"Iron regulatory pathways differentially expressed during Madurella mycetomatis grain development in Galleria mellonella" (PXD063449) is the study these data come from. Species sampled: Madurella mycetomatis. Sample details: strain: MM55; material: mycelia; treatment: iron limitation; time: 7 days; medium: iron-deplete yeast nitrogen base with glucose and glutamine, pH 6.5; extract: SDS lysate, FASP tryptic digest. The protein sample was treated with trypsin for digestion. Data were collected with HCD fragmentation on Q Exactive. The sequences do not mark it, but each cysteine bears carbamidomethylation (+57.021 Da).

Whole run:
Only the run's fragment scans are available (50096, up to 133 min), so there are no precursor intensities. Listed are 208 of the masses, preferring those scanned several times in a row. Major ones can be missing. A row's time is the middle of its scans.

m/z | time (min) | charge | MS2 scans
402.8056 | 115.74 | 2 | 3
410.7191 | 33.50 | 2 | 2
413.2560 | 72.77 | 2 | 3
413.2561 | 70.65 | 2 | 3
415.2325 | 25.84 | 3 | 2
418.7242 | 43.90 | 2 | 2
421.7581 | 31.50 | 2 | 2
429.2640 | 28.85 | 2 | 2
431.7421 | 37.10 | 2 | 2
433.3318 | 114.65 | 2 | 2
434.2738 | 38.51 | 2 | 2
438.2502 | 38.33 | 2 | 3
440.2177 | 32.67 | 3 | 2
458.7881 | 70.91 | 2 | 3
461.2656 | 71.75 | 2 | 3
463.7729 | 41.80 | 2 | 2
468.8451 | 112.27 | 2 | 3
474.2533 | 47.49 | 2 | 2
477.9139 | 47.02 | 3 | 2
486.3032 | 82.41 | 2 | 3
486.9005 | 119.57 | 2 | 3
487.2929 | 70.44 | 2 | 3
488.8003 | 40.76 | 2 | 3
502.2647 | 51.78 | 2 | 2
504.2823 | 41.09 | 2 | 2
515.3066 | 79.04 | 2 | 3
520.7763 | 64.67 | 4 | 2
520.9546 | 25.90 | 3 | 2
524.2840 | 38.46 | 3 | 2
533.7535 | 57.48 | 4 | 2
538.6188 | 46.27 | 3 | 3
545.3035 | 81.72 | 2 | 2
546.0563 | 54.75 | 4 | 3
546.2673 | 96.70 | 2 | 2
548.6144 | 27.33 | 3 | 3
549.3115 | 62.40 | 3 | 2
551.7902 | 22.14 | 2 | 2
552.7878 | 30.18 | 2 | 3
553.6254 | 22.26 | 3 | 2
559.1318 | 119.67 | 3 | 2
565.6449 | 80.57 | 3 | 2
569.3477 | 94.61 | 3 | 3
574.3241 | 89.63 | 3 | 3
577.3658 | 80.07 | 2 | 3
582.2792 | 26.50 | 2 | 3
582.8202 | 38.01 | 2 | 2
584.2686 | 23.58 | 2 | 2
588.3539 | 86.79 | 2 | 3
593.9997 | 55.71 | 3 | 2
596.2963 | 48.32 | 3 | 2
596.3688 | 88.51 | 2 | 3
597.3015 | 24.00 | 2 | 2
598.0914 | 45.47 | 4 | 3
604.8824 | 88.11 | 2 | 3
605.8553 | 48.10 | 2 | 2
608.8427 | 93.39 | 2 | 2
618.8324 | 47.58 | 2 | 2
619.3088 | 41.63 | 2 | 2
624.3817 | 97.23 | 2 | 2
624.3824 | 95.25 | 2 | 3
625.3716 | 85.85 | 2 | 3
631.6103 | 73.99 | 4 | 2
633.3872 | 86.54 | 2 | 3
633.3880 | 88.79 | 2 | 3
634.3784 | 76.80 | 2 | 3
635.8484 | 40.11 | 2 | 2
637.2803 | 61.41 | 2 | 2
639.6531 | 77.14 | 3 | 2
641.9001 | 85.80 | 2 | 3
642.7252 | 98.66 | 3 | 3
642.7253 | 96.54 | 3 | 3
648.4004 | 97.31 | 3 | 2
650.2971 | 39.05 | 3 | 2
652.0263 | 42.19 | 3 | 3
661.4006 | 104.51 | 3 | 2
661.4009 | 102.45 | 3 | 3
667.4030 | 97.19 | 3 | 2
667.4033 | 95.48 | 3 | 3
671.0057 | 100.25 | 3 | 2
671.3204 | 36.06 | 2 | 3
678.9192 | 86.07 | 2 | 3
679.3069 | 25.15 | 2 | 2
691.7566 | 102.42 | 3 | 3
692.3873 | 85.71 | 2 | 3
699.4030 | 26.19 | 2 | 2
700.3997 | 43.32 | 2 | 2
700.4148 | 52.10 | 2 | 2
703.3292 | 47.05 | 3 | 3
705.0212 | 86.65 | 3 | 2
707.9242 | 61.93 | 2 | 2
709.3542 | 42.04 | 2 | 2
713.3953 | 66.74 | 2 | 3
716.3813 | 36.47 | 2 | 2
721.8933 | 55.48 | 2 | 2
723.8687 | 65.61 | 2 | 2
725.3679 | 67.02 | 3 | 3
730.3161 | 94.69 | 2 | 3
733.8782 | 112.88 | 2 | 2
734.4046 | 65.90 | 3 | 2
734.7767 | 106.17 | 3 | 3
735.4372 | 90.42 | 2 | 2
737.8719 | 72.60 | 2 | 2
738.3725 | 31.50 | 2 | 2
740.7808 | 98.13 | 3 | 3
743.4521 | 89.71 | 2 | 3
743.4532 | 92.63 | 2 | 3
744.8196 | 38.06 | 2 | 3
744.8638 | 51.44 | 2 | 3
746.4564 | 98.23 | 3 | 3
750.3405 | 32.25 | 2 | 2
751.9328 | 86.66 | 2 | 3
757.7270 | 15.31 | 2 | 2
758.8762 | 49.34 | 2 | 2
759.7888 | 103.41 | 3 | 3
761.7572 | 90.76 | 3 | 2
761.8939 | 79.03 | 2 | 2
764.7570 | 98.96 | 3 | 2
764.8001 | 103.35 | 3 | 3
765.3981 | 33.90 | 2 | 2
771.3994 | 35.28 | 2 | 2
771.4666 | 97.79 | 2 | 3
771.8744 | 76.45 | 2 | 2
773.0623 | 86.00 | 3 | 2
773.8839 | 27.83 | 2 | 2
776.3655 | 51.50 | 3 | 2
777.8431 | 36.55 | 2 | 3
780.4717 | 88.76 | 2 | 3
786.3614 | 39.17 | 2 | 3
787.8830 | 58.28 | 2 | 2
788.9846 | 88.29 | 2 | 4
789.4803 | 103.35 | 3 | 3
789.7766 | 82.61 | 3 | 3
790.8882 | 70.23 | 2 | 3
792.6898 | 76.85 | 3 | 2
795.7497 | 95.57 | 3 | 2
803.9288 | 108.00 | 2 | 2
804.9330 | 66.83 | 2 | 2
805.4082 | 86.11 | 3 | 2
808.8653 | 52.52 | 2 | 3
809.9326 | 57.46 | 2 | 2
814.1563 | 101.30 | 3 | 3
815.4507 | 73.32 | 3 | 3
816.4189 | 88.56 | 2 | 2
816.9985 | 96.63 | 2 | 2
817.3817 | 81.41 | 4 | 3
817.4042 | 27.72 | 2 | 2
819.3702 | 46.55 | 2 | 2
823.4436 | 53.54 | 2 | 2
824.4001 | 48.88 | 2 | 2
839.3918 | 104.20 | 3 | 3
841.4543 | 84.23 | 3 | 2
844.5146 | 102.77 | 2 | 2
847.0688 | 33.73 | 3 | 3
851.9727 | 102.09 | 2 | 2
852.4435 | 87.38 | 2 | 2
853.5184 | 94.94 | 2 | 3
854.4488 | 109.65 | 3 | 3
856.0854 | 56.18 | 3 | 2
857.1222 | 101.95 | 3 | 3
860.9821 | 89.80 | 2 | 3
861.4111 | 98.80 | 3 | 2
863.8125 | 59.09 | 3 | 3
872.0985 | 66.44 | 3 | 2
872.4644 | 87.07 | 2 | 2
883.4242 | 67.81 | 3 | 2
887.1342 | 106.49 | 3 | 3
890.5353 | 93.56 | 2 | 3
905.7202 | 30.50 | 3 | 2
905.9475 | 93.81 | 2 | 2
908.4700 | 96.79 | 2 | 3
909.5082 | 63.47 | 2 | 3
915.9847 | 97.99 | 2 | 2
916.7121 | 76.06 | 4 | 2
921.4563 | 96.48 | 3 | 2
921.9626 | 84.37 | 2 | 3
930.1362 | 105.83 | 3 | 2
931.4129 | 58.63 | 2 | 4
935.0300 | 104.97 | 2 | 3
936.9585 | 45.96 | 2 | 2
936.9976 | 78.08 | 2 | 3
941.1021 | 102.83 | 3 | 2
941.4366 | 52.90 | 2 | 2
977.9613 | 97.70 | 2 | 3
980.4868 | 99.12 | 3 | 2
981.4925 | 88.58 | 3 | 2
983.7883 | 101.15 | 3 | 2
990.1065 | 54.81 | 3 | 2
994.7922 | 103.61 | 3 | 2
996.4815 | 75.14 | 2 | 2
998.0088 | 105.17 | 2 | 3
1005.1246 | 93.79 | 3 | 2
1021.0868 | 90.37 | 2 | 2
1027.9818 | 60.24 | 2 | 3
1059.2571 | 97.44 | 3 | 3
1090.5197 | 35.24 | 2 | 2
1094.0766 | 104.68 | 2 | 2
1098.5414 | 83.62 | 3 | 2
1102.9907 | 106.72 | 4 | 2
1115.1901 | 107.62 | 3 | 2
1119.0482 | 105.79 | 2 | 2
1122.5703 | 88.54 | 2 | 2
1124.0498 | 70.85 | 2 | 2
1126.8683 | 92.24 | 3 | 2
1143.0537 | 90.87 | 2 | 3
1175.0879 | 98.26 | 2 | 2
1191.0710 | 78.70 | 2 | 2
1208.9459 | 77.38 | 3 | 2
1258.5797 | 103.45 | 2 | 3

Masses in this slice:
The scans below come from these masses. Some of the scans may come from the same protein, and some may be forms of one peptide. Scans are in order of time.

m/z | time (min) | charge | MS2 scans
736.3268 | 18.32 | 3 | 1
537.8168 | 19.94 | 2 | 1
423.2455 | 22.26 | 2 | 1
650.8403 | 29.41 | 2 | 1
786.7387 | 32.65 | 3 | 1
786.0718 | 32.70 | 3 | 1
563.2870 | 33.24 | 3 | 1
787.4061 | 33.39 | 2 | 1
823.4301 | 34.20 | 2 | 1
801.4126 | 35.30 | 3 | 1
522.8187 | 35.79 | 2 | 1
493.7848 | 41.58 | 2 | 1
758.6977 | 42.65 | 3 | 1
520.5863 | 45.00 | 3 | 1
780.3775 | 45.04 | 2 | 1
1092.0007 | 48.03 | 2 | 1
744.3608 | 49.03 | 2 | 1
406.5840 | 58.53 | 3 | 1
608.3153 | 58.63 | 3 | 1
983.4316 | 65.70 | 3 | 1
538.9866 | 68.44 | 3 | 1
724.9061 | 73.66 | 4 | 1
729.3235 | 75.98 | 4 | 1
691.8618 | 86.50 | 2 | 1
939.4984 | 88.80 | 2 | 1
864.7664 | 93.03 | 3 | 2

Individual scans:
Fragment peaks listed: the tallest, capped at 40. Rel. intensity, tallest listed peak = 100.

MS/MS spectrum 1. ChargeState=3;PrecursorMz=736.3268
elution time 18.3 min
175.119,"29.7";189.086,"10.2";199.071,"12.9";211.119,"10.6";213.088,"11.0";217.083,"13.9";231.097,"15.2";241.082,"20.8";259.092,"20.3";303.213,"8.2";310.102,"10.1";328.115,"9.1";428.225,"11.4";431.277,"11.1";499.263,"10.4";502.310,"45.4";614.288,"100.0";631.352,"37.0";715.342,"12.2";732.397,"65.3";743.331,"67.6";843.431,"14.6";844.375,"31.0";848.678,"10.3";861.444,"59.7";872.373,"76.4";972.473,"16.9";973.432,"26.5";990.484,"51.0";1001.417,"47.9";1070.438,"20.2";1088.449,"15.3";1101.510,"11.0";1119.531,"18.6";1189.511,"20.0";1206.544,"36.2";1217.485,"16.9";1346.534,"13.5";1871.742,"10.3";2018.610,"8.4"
Interpreted peaks: 175.119: y1, 189.086: ES-CO internal, 199.071: ES-H2O internal, 211.119: b2-NH3, 213.088: ET-H2O internal, 217.083: ES internal, 231.097: ET internal, 241.082: EE-H2O internal, 259.092: EE internal, 303.213: y2, 428.225: b4, 431.277: y3, 499.263: b5, 502.310: y4, 614.288: b6, 631.352: y5, 715.342: a7, 732.397: y6, 743.331: b7, 843.431: y7-H2O, 844.375: a8, 861.444: y7, 872.373: b8, 972.473: y8-H2O, 990.484: y8, 1001.417: b9, 1070.438: b10-H2O, 1088.449: b10, 1101.510: y9-H2O, 1119.531: y9, 1217.485: b11, 1346.534: b12
Top hit: ARAEADEEESEEETEAQKR (confidence 99%)

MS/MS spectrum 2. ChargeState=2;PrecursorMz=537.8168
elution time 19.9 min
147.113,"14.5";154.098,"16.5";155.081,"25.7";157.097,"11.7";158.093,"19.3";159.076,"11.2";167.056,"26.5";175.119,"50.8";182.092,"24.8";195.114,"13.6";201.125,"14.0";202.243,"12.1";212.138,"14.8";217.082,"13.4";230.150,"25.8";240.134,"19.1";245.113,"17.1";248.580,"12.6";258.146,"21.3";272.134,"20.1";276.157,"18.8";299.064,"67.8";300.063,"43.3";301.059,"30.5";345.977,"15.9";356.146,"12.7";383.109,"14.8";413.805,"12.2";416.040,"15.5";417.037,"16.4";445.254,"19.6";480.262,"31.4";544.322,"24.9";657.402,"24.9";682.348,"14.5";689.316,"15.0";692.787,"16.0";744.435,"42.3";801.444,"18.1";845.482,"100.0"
Interpreted peaks: 158.093: y1-NH3, 175.119: y1, 212.138: b2-H2O, 230.150: b2, 272.134: y2-NH3, 445.254: y4, 544.322: y5, 657.402: y6, 744.435: y7, 845.482: y8
Top hit: TKTSLVGVNR (confidence 99%)

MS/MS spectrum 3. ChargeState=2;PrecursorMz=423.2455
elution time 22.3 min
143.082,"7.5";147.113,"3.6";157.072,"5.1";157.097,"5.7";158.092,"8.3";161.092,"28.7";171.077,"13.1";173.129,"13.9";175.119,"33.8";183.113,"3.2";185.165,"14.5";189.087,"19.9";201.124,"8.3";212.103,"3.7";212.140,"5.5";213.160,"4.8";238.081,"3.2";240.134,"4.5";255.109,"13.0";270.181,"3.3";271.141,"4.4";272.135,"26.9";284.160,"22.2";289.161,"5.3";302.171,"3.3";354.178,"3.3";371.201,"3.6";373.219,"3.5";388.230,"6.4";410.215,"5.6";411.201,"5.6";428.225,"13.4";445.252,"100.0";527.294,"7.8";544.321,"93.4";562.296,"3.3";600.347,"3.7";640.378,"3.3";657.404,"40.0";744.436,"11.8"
Relative to scan 2, this peptide measures about 229.14 Da lighter. Shared peaks include that scan's y1, y4, y5, y6 and y7.
Interpreted peaks: 157.097: VG internal, 158.092: y1-NH3, 161.092: a2, 171.077: b2-H2O, 173.129: SL-CO internal, 175.119: y1, 183.113: SL-H2O internal, 185.165: LV-CO internal, 189.087: b2, 201.124: SL internal, 213.160: LV internal, 270.181: LVG internal, 271.141: GVN internal, 272.135: y2-NH3, 284.160: b3-H2O, 289.161: y2, 302.171: b3, 371.201: y3-NH3, 388.230: y3, 428.225: y4-NH3, 445.252: y4, 527.294: y5-NH3, 544.321: y5, 640.378: y6-NH3, 657.404: y6, 744.436: y7
Top hit: TSLVGVNR (confidence 99%)

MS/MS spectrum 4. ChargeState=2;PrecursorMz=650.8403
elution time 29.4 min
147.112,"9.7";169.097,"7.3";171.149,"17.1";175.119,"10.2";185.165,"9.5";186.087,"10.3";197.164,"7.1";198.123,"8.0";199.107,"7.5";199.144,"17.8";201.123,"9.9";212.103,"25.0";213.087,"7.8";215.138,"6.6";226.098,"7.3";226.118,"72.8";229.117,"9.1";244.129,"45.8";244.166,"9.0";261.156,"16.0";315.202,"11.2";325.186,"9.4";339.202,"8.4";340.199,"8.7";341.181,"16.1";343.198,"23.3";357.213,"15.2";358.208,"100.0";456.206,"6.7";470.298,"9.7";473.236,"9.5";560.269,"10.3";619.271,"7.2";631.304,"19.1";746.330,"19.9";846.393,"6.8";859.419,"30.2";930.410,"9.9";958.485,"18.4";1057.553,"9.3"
Interpreted peaks: 147.112: y1, 171.149: VV-CO internal, 199.144: VV internal, 201.123: ID-CO internal, 212.103: PN internal, 213.087: DP internal, 226.118: b3-H2O, 229.117: ID internal, 244.129: b3, 261.156: y2, 315.202: a4, 325.186: b4-H2O, 340.199: y3-H2O, 341.181: y3-NH3, 343.198: b4, 358.208: y3, 456.206: y4-NH3, 473.236: y4, 560.269: y5, 631.304: y6, 746.330: y7, 859.419: y8, 958.485: y9, 1057.553: y10
Top hit: GSVVVIDASDPNK (confidence 99%)

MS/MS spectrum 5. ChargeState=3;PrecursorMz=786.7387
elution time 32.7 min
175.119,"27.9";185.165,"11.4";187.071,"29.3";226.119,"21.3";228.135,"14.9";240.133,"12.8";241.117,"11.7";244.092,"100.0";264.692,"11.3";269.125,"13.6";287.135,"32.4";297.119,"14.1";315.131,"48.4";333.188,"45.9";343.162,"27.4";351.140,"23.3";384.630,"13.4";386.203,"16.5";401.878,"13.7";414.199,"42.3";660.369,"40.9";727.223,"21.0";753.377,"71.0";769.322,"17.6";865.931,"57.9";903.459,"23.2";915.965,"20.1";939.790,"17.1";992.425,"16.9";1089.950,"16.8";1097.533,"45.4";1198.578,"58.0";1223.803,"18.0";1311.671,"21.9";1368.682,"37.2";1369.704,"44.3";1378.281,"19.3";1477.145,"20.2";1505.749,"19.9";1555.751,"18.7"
Interpreted peaks: 175.119: y1, 187.071: b2, 226.119: PQ internal, 228.135: GAV internal, 244.092: b3, 287.135: a4, 297.119: b4-H2O, 315.131: b4, 333.188: y3, 343.162: DGAV internal, 386.203: a5, 414.199: b5, 660.369: y6, 753.377: y14 2+, 865.931: y16 2+, 903.459: y8, 1097.533: y10, 1198.578: y11, 1311.671: y12, 1368.682: y13, 1505.749: y14
Top hit: ADGAVIVPQHGITGHQDLVDSAR picked at isotope +2 (confidence 99%)

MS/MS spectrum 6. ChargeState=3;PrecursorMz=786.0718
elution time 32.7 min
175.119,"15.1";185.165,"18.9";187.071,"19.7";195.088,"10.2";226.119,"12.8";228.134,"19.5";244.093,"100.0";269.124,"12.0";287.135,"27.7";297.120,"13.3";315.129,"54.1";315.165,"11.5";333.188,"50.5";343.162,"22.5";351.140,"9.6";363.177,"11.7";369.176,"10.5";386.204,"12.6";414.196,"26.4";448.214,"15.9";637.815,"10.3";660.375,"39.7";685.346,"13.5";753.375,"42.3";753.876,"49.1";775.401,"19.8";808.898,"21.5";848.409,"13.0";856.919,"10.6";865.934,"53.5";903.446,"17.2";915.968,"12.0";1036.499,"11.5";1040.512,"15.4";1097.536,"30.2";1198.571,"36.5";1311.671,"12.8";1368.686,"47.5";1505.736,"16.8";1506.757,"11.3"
Interpreted peaks: 175.119: y1, 187.071: b2, 195.088: HG internal, 226.119: PQ internal, 228.134: GAV internal, 244.093: b3, 287.135: a4, 297.120: b4-H2O, 315.129: b4, 333.188: y3, 343.162: DGAV internal, 363.177: PQH internal, 386.204: a5, 414.196: b5, 448.214: y4, 660.375: y6, 753.375: y14 2+, 753.876: y14 2+ 13C, 775.401: y7, 808.898: y15-NH3 2+, 856.919: y16-H2O 2+, 865.934: y16 2+, 903.446: y8, 1040.512: y9, 1097.536: y10, 1198.571: y11, 1311.671: y12, 1368.686: y13, 1505.736: y14
Top hit: ADGAVIVPQHGITGHQDLVDSAR (confidence 99%)

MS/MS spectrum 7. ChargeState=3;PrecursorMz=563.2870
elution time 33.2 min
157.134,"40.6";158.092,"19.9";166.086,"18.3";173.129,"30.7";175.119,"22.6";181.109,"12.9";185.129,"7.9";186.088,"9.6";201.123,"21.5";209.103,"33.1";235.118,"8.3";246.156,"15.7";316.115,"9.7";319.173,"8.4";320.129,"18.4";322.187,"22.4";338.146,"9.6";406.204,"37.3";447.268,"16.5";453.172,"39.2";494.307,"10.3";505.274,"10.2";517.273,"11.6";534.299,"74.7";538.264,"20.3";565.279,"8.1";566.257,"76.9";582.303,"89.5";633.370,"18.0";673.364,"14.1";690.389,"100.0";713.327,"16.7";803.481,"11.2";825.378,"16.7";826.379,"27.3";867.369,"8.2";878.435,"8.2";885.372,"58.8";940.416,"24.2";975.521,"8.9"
Interpreted peaks: 181.109: a2, 209.103: b2, 316.115: AED internal, 338.146: b3, 447.268: y4, 453.172: b4, 517.273: y5-NH3, 534.299: y5, 538.264: a5, 566.257: b5, 633.370: y6, 673.364: y7-NH3, 690.389: y7, 713.327: b6, 867.369: b8-H2O, 885.372: b8, 975.521: y10
Top hit: HAEDLFGDIGVSSGRK (confidence 99%)

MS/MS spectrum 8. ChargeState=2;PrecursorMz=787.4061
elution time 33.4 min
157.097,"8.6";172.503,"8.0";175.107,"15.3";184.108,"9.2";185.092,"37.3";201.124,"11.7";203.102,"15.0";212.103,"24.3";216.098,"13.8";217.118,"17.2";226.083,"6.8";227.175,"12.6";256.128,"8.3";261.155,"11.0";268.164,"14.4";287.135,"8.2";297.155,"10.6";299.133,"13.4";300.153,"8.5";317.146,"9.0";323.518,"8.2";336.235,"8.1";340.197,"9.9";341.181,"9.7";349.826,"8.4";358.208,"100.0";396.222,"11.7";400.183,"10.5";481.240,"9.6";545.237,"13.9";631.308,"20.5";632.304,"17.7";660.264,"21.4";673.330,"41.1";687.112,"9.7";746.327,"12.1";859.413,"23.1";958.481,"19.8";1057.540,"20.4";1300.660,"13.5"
Relative to scan 4, this peptide measures about 273.13 Da heavier. Shared peaks include that scan's y2, y3, y6, y7, y8, y9 and y10.
Interpreted peaks: 175.107: a2, 184.108: PN-CO internal, 185.092: b2-H2O, 203.102: b2, 212.103: PN internal, 216.098: AGS internal, 256.128: b3-H2O, 261.155: y2, 300.153: IDA internal, 317.146: TAGS internal, 340.197: y3-H2O, 341.181: y3-NH3, 358.208: y3, 400.183: b5-H2O, 631.308: y6, 746.327: y7, 859.413: y8, 958.481: y9, 1057.540: y10, 1300.660: y13
Top hit: TTAGSVVVIDASDPNK (confidence 99%)

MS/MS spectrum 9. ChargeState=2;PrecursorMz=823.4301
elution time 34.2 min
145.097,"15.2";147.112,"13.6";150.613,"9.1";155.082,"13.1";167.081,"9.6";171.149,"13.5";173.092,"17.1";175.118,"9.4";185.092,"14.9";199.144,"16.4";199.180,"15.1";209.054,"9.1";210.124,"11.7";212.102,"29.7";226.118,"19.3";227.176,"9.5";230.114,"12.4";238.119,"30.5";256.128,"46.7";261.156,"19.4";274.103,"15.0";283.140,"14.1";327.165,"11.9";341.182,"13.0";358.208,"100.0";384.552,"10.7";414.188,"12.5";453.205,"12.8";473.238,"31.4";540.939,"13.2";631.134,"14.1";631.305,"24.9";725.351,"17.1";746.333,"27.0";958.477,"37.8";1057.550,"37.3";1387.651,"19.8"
Interpreted peaks: 145.097: a2, 147.112: y1, 155.082: b2-H2O, 171.149: VV-CO internal, 173.092: b2, 199.144: VV internal, 212.102: PN internal, 230.114: TAG internal, 256.128: b3-H2O, 261.156: y2, 274.103: DAS internal, 327.165: b4-H2O, 341.182: y3-NH3, 358.208: y3, 473.238: y4, 631.305: y6, 746.333: y7, 958.477: y9, 1057.550: y10
Top hit: ATTAGSVVVIDASDPNK picked at isotope +1 (confidence 99%)

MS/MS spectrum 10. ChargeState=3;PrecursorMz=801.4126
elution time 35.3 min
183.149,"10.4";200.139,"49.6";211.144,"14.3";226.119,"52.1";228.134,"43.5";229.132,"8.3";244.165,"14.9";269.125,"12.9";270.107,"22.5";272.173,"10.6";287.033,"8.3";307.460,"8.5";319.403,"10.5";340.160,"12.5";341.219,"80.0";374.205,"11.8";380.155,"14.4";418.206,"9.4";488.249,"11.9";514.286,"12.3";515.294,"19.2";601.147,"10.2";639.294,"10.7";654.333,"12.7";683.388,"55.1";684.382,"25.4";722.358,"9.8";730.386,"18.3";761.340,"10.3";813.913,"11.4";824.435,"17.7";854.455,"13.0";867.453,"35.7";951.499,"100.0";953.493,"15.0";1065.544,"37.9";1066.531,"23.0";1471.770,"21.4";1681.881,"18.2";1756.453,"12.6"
Interpreted peaks: 269.125: NPG internal, 270.107: GPD internal, 272.173: y2, 340.160: b4, 374.205: PIY internal, 380.155: b5-NH3, 488.249: PIYN internal, 515.294: y5, 654.333: y13 2+, 683.388: y7, 722.358: b8, 730.386: PIYNKN internal, 854.455: y9, 951.499: y10, 1065.544: y11
Top hit: GGPQGPDIPIYNKNPGNPAATAPR (confidence 90%)

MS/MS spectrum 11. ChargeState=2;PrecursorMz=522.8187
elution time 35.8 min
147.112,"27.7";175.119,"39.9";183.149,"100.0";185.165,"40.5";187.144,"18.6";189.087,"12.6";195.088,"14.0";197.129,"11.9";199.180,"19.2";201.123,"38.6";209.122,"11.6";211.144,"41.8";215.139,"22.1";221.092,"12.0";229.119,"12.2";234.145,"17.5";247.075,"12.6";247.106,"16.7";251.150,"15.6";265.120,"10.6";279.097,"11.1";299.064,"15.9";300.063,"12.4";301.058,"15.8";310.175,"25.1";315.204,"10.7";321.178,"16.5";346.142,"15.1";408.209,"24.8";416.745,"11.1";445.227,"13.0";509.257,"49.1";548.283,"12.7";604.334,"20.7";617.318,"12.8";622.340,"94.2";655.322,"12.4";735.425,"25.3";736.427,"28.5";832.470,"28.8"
Interpreted peaks: 147.112: y1, 185.165: a2, 234.145: y2, 321.178: y3, 408.209: y4, 416.745: y8 2+, 509.257: y5, 604.334: y6-H2O, 622.340: y6, 735.425: y7, 832.470: y8
Top hit: LVPILTSSSK (confidence 99%)

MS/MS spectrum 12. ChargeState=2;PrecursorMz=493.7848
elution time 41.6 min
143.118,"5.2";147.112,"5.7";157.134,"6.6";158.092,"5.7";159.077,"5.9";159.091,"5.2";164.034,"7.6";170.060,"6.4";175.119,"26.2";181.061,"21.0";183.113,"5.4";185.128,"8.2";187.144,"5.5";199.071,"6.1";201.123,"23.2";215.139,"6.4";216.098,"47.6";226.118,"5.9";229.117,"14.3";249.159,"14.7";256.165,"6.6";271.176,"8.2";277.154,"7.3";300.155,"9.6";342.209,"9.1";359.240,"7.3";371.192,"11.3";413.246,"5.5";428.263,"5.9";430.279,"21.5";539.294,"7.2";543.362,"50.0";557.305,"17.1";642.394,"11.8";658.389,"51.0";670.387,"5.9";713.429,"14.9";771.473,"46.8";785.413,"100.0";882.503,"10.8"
Interpreted peaks: 157.134: LA-CO internal, 158.092: y1-NH3, 175.119: y1, 185.128: LA internal, 199.071: b2-NH3, 201.123: ID-CO internal, 216.098: b2, 229.117: ID internal, 256.165: LAA internal, 271.176: y2-NH3, 300.155: DLA internal, 359.240: y3, 371.192: DLAA internal, 430.279: y4, 543.362: y5, 658.389: y6, 771.473: y7, 882.503: y8-NH3
Top hit: SQIDLAALR (confidence 99%)

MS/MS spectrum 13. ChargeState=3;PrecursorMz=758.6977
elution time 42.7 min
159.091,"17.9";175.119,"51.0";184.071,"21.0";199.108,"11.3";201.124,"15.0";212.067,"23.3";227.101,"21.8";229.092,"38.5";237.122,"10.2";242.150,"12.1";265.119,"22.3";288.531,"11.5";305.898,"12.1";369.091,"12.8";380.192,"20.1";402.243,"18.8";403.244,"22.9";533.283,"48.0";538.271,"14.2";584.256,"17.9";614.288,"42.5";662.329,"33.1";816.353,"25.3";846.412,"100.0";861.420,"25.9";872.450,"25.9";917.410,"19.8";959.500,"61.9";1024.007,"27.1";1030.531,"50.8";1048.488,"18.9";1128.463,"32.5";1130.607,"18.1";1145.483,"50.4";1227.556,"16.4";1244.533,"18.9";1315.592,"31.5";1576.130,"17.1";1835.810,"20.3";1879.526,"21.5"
Interpreted peaks: 159.091: immonium W, 175.119: y1, 199.108: PE-CO internal, 201.124: LS internal, 212.067: b2-NH3, 227.101: PE internal, 229.092: b2, 380.192: y6 2+, 533.283: y4, 662.329: y5, 846.412: y7, 959.500: y8, 1030.531: y9, 1128.463: b10-NH3, 1145.483: b10, 1315.592: b12
Top hit: NNTSDVRNEDVALSPETWAR (confidence 90%)

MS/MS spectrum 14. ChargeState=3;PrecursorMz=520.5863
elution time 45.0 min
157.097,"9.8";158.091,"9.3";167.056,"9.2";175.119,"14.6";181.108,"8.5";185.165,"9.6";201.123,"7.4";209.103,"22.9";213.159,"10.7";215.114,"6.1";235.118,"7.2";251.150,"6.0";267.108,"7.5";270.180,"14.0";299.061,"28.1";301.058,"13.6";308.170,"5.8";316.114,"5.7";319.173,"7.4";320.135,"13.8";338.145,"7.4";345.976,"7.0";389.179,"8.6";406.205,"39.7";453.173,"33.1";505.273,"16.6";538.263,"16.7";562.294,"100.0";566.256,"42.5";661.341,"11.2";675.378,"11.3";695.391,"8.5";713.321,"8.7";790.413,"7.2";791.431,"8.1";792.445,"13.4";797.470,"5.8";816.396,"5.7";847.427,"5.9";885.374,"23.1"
Compared with scan 7, the neutral mass is about 128.10 Da lighter. The peaks in common include scan 7's b2, b3, b4, b5, b6 and b8. Shifted by that mass: that scan's y4 to 319.173 (y3 here), y5 to 406.205 (y4 here), y6 to 505.273 (y5 here), y7 to 562.294 (y6 here), y10 to 847.427 (y9 here).
Interpreted peaks: 157.097: GV internal, 158.091: y1-NH3, 175.119: y1, 181.108: a2, 209.103: b2, 215.114: y2-NH3, 270.180: IGV internal, 316.114: AED internal, 319.173: y3, 320.135: b3-H2O, 338.145: b3, 389.179: y4-NH3, 406.205: y4, 453.173: b4, 505.273: y5, 538.263: a5, 562.294: y6, 566.256: b5, 675.378: y7, 713.321: b6, 847.427: y9, 885.374: b8
Top hit: HAEDLFGDIGVSSGR (confidence 99%)

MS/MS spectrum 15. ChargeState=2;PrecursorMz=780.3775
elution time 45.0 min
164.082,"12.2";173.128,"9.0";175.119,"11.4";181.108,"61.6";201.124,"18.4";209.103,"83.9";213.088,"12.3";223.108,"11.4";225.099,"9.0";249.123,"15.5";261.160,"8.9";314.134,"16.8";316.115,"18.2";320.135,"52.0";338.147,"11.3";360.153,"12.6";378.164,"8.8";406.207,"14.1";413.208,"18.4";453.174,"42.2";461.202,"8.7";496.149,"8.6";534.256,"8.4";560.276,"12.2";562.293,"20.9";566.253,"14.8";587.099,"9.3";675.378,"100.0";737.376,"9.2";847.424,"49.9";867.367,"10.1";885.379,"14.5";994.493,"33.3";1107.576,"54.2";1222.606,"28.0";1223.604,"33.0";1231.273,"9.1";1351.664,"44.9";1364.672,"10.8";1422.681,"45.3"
Same neutral mass as scan 14, at another charge and at about the same time. The peaks in common include that scan's b4, b5, b8, y1, y4, y6, y7 and y9.
Interpreted peaks: 175.119: y1, 181.108: a2, 209.103: b2, 261.160: LF internal, 316.115: AED internal, 320.135: b3-H2O, 338.147: b3, 406.207: y4, 453.174: b4, 562.293: y6, 566.253: b5, 675.378: y7, 847.424: y9, 867.367: b8-H2O, 885.379: b8, 994.493: y10, 1107.576: y11, 1222.606: y12, 1223.604: y12 13C, 1351.664: y13, 1422.681: y14
Top hit: HAEDLFGDIGVSSGR (confidence 99%)

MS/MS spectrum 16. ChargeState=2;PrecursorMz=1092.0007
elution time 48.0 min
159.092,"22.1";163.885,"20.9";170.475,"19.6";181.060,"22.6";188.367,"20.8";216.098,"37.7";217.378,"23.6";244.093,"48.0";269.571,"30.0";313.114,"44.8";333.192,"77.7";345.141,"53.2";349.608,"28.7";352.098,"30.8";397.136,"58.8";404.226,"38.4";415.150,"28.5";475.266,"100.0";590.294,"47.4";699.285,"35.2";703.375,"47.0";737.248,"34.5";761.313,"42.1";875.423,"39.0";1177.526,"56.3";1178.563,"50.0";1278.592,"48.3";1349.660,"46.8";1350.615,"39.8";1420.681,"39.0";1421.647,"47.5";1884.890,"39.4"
Interpreted peaks: 159.092: immonium W, 216.098: TN internal, 244.093: NE internal, 333.192: y2, 345.141: ETN internal, 404.226: y3, 415.150: b4-NH3, 475.266: y4, 590.294: y5, 703.375: y6, 875.423: y8, 1177.526: y12, 1278.592: y13, 1420.681: y15
Top hit: SETNESLAATGASSGDLDAAWK picked at isotope +2 (confidence 80%) / SETN[Deamidated]ESLAATGASSGDLDAAWK picked at isotope +1 (confidence 10%)

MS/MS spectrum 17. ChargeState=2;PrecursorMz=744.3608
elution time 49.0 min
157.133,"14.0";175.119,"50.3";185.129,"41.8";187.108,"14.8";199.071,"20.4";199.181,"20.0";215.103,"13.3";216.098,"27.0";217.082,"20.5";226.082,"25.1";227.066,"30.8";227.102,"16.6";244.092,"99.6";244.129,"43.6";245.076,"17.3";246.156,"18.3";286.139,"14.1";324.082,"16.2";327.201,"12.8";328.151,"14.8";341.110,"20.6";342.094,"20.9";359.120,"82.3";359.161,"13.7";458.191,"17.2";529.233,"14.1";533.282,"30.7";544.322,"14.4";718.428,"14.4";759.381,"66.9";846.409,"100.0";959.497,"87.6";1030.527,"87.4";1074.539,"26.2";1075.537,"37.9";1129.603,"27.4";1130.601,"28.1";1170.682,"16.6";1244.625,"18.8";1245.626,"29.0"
Compared with scan 13, the neutral mass is about 786.36 Da lighter. Shared peaks include that scan's y1, y4, y7, y8 and y9. Moved by the same mass: that scan's b10 to 359.120 (b3 here), b12 to 529.233 (b5 here).
Interpreted peaks: 157.133: AL-CO internal, 175.119: y1, 185.129: AL internal, 187.108: DV-CO internal, 215.103: DV internal, 216.098: a2, 217.082: ED-CO internal, 226.082: b2-H2O, 227.066: b2-NH3, 227.102: PE internal, 244.092: b2, 245.076: ED internal, 246.156: y2, 286.139: DVA internal, 328.151: PET internal, 341.110: b3-H2O, 342.094: b3-NH3, 359.120: b3, 458.191: b4, 529.233: b5, 533.282: y4, 759.381: y6, 846.409: y7, 959.497: y8, 1030.527: y9, 1129.603: y10, 1130.601: y10 13C, 1244.625: y11
Top hit: NEDVALSPETWAR (confidence 99%)

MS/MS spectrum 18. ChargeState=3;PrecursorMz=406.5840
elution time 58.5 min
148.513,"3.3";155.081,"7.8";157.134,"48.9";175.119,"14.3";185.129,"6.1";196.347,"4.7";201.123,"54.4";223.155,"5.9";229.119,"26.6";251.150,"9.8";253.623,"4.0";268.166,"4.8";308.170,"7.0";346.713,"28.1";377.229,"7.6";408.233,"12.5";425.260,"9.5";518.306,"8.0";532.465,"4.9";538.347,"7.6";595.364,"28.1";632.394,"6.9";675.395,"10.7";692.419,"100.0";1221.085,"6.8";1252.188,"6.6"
Interpreted peaks: 155.081: PG internal, 157.134: a2, 175.119: y1, 185.129: b2, 201.123: ID-CO internal, 223.155: LH-CO internal, 229.119: ID internal, 251.150: LH internal, 268.166: IPG internal, 308.170: GLH internal, 346.713: y6 2+, 408.233: y3-NH3, 425.260: y3, 518.306: PGLHL internal, 538.347: y4, 595.364: y5, 675.395: y6-NH3, 692.419: y6
Top hit: AIDLIPGLHLR (confidence 99%)

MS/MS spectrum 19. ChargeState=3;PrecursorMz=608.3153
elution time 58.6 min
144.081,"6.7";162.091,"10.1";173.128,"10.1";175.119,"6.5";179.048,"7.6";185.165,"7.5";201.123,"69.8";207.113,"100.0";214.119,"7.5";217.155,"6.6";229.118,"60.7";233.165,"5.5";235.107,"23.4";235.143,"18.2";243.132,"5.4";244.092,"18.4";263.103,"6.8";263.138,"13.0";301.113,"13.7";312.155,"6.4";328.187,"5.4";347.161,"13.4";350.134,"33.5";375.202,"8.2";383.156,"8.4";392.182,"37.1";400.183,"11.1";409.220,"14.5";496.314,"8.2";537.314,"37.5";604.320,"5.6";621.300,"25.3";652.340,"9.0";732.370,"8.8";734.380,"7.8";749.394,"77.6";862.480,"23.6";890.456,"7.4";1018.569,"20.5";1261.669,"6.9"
Interpreted peaks: 201.123: DI-CO internal, 207.113: a2, 214.119: VN internal, 229.118: DI internal, 235.107: b2, 244.092: NE internal, 263.103: FD internal, 301.113: NEG internal, 328.187: DIV internal, 350.134: b3, 375.202: y6 2+, 400.183: VNEG internal, 537.314: y4, 652.340: y5, 732.370: y6-NH3, 749.394: y6, 862.480: y7, 1018.569: y9
Top hit: SFDIVNEGVIPDSFRK (confidence 99%)

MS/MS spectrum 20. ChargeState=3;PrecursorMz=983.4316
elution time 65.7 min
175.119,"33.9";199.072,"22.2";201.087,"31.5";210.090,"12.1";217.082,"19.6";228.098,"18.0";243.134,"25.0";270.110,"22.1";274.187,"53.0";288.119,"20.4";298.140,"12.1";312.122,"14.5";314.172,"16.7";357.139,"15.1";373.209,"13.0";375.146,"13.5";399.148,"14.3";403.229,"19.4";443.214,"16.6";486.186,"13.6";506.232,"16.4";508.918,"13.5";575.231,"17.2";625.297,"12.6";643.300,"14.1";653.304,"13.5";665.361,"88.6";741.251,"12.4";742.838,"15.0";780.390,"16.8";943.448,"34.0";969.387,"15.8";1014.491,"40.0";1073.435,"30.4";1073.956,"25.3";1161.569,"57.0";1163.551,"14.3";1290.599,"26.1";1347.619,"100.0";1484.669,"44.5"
Interpreted peaks: 175.119: y1, 199.072: SE-H2O internal, 201.087: EA internal, 217.082: SE internal, 228.098: b3-H2O, 243.134: EL internal, 270.110: SEA-H2O internal, 274.187: y2, 288.119: SEA internal, 314.172: AEL internal, 357.139: b4-H2O, 375.146: b4, 403.229: y3, 443.214: EAEL internal, 575.231: b6, 665.361: y5, 742.838: y12 2+, 780.390: y6, 943.448: y7, 1014.491: y8, 1073.435: y18 2+, 1161.569: y9, 1290.599: y10, 1347.619: y11, 1484.669: y12
Top hit: ASSEAELLGMDDDQHGEFAYDYVEVR picked at isotope +2 (confidence 99%)

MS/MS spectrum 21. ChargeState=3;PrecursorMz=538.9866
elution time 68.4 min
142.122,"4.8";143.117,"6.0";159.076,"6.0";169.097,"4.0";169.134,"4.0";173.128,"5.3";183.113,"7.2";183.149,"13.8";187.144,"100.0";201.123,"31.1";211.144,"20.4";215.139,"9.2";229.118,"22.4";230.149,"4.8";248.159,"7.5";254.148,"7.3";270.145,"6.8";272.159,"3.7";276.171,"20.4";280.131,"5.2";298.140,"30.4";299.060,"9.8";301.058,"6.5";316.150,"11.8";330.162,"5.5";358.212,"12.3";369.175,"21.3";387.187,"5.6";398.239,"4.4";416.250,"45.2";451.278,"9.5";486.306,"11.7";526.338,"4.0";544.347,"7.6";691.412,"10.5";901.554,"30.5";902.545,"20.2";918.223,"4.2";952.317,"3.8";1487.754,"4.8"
Interpreted peaks: 159.076: SA internal, 169.097: PA internal, 173.128: LS-CO internal, 183.113: LS-H2O internal, 183.149: LP-CO internal, 187.144: a2, 201.123: LS internal, 211.144: LP internal, 215.139: b2, 229.118: ID internal, 230.149: y2-H2O, 248.159: y2, 254.148: LSA-H2O internal, 270.145: PAT internal, 272.159: LSA internal, 276.171: FK internal, 298.140: DLS-H2O internal, 316.150: DLS internal, 330.162: b3, 358.212: PLF internal, 387.187: DLSA internal, 398.239: y4-H2O, 416.250: y4, 451.278: y8 2+, 486.306: PLFK internal, 526.338: y5-H2O, 544.347: y5, 691.412: y6, 901.554: y8
Top hit: TIDLSALPLFKPATK (confidence 99%)

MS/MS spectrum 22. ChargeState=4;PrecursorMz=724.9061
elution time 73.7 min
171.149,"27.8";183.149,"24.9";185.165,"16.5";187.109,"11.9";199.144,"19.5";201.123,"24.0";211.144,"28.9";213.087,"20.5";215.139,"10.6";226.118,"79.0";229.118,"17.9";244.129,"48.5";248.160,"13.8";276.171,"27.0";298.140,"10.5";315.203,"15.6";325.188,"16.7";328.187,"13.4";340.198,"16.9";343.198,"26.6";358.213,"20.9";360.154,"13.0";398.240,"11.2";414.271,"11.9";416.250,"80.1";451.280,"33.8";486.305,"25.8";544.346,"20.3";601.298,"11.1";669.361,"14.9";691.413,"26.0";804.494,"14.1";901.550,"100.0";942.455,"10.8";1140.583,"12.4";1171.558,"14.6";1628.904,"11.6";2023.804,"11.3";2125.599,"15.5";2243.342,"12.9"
Relative to scan 21, the neutral mass is about 1281.66 Da heavier. Recurring here: that scan's y2, y4, y5, y6, y8 and y8 2+.
Interpreted peaks: 171.149: VV-CO internal, 183.149: LP-CO internal, 187.109: SV internal, 199.144: VV internal, 201.123: LS internal, 211.144: LP internal, 213.087: DP internal, 215.139: TI internal, 226.118: b3-H2O, 229.118: ID internal, 244.129: b3, 248.160: y2, 276.171: FK internal, 315.203: a4, 325.188: b4-H2O, 328.187: VID internal, 340.198: PNK internal, 343.198: b4, 358.213: PLF internal, 398.240: y4-H2O, 416.250: y4, 451.280: y8 2+, 486.305: PLFK internal, 544.346: y5, 691.413: y6, 804.494: y7, 901.550: y8
Top hit: GSVVVIDASDPNKTIDLSALPLFKPATK (confidence 90%)

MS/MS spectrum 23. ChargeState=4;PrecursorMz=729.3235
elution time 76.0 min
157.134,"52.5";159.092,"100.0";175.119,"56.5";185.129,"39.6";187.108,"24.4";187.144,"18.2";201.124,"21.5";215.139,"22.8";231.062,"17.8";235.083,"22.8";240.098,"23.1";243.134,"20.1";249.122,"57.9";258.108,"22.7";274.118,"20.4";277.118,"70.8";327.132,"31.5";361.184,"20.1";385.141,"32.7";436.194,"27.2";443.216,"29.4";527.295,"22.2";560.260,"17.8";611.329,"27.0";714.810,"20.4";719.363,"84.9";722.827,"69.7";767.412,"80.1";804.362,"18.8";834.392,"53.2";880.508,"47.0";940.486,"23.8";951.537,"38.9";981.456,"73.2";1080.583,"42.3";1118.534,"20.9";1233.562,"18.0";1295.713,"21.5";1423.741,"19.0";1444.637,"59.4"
Interpreted peaks: 159.092: immonium W, 175.119: y1, 187.144: TL-CO internal, 215.139: TL internal, 231.062: DD internal, 243.134: EI internal, 249.122: a2, 277.118: b2, 327.132: PDN internal, 443.216: y3, 719.363: y5, 722.827: y11 2+, 804.362: y12 2+, 834.392: y6, 981.456: y7, 1118.534: y8, 1444.637: y11
Top hit: FEIDDATLDWTYPDNHFDYIHMR (confidence 90%)

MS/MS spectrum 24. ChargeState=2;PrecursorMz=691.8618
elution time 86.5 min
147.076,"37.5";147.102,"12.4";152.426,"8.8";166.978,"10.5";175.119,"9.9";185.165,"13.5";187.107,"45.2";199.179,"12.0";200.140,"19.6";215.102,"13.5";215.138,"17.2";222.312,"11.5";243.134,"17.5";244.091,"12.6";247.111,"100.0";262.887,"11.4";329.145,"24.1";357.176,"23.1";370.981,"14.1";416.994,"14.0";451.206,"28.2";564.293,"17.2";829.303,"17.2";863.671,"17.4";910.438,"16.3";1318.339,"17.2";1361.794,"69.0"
Interpreted peaks: no ion series assigned
Top hit: no confident match

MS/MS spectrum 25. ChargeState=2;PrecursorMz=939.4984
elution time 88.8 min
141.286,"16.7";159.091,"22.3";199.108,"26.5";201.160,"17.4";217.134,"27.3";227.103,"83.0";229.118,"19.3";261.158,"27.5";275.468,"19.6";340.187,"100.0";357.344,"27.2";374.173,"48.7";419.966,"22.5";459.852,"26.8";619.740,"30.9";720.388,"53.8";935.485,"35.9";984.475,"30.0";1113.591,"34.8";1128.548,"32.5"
Interpreted peaks: 217.134: a2, 340.187: PEL internal, 374.173: b3, 720.388: y6, 935.485: y8
Top hit: FPELETLITNPLEYAK (confidence 60%)

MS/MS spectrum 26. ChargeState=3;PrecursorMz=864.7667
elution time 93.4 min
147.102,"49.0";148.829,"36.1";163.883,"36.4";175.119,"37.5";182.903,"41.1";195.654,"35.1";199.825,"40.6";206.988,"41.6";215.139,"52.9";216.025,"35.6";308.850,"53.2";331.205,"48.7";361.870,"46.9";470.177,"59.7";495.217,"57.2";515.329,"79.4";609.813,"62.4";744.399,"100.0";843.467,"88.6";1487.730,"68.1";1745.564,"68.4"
Interpreted peaks: 175.119: y1, 331.205: y3, 515.329: y5, 744.399: y7, 843.467: y8
Top hit: GNDTVAILEDLSTN[Deamidated]GTFVNDALVGR (confidence 40%) / GN[Deamidated]DTVAILEDLSTNGTFVNDALVGR (confidence 10%) / GNDTVAILEDLSTNGTFVNDALVGR picked at isotope +1 (confidence 5%)

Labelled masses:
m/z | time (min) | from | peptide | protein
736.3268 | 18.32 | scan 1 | ARAEADEEESEEETEAQKR | HCR1
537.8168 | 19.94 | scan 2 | TKTSLVGVNR | HCR1
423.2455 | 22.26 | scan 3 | TSLVGVNR | HCR1
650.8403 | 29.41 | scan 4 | GSVVVIDASDPNK | HCR1
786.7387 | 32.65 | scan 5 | ADGAVIVPQHGITGHQDLVDSAR picked at isotope +2 | Ammonium transporter (A0A175W9F0)
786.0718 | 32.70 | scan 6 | ADGAVIVPQHGITGHQDLVDSAR | Ammonium transporter (A0A175W9F0)
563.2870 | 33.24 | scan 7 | HAEDLFGDIGVSSGRK | HCR1
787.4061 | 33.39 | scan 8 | TTAGSVVVIDASDPNK | HCR1
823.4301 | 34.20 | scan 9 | ATTAGSVVVIDASDPNK picked at isotope +1 | HCR1
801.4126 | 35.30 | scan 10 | GGPQGPDIPIYNKNPGNPAATAPR | Serine/threonine-protein kinase fhkC (A0A175W346)
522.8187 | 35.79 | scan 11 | LVPILTSSSK | HCR1
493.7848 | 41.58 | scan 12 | SQIDLAALR | Thiamine pathway transporter THI73 (A0A175WH00)
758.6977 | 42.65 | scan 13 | NNTSDVRNEDVALSPETWAR | Thiamine pathway transporter THI73 (A0A175WH00)
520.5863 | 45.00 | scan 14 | HAEDLFGDIGVSSGR | HCR1
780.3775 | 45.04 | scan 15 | HAEDLFGDIGVSSGR | HCR1
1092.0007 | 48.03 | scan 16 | SETNESLAATGASSGDLDAAWK picked at isotope +2 (uncertain) | Thiamine pathway transporter THI73 (A0A175WH00)
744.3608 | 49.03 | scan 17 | NEDVALSPETWAR | Thiamine pathway transporter THI73 (A0A175WH00)
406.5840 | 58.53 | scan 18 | AIDLIPGLHLR | Ammonium transporter (A0A175W9F0)
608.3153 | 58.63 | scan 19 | SFDIVNEGVIPDSFRK | Phosphomethylethanolamine N-methyltransferase (A0A175WGP6)
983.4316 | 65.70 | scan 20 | ASSEAELLGMDDDQHGEFAYDYVEVR picked at isotope +2 | Ammonium transporter (A0A175W9F0)
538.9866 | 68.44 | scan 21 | TIDLSALPLFKPATK | HCR1
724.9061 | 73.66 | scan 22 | GSVVVIDASDPNKTIDLSALPLFKPATK | HCR1
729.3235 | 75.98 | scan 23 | FEIDDATLDWTYPDNHFDYIHMR | Phosphomethylethanolamine N-methyltransferase (A0A175WGP6)
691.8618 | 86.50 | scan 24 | unassigned | -
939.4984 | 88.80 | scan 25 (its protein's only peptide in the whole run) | FPELETLITNPLEYAK (uncertain) | Pre-mRNA-processing factor 31 (A0A175VSC5), if the peptide is right (rests on one peptide)
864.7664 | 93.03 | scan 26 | GNDTVAILEDLSTN[Deamidated]GTFVNDALVGR (only a guess) | Serine/threonine-protein kinase fhkC (A0A175W346), if the peptide is right

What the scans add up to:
- Scans 1, 2, 3, 4, 7, 8, 9, 11, 14, 15, 21 and 22: 11 peptides of Eukaryotic translation initiation factor 3 subunit J (HCR1, A0A175WCU8). These scans cover residues 95-113, 127-174, 184-193 and 250-259 of its 275 residues.
- Scans 5, 6, 18 and 20: 3 peptides of Ammonium transporter (MMYC01_204330, A0A175W9F0). These scans cover residues 405-441 and 456-478 of its 514 residues.
- Scans 12, 13, 16 and 17: 4 peptides of Thiamine pathway transporter THI73 (MMYC01_200399, A0A175WH00). These scans cover residues 13-34, 46-54 and 476-495 of its 508 residues.
- Scans 19 and 23: 2 peptides of Phosphomethylethanolamine N-methyltransferase (MMYC01_201107, A0A175WGP6). These scans cover residues 166-188 and 253-268 of its 367 residues.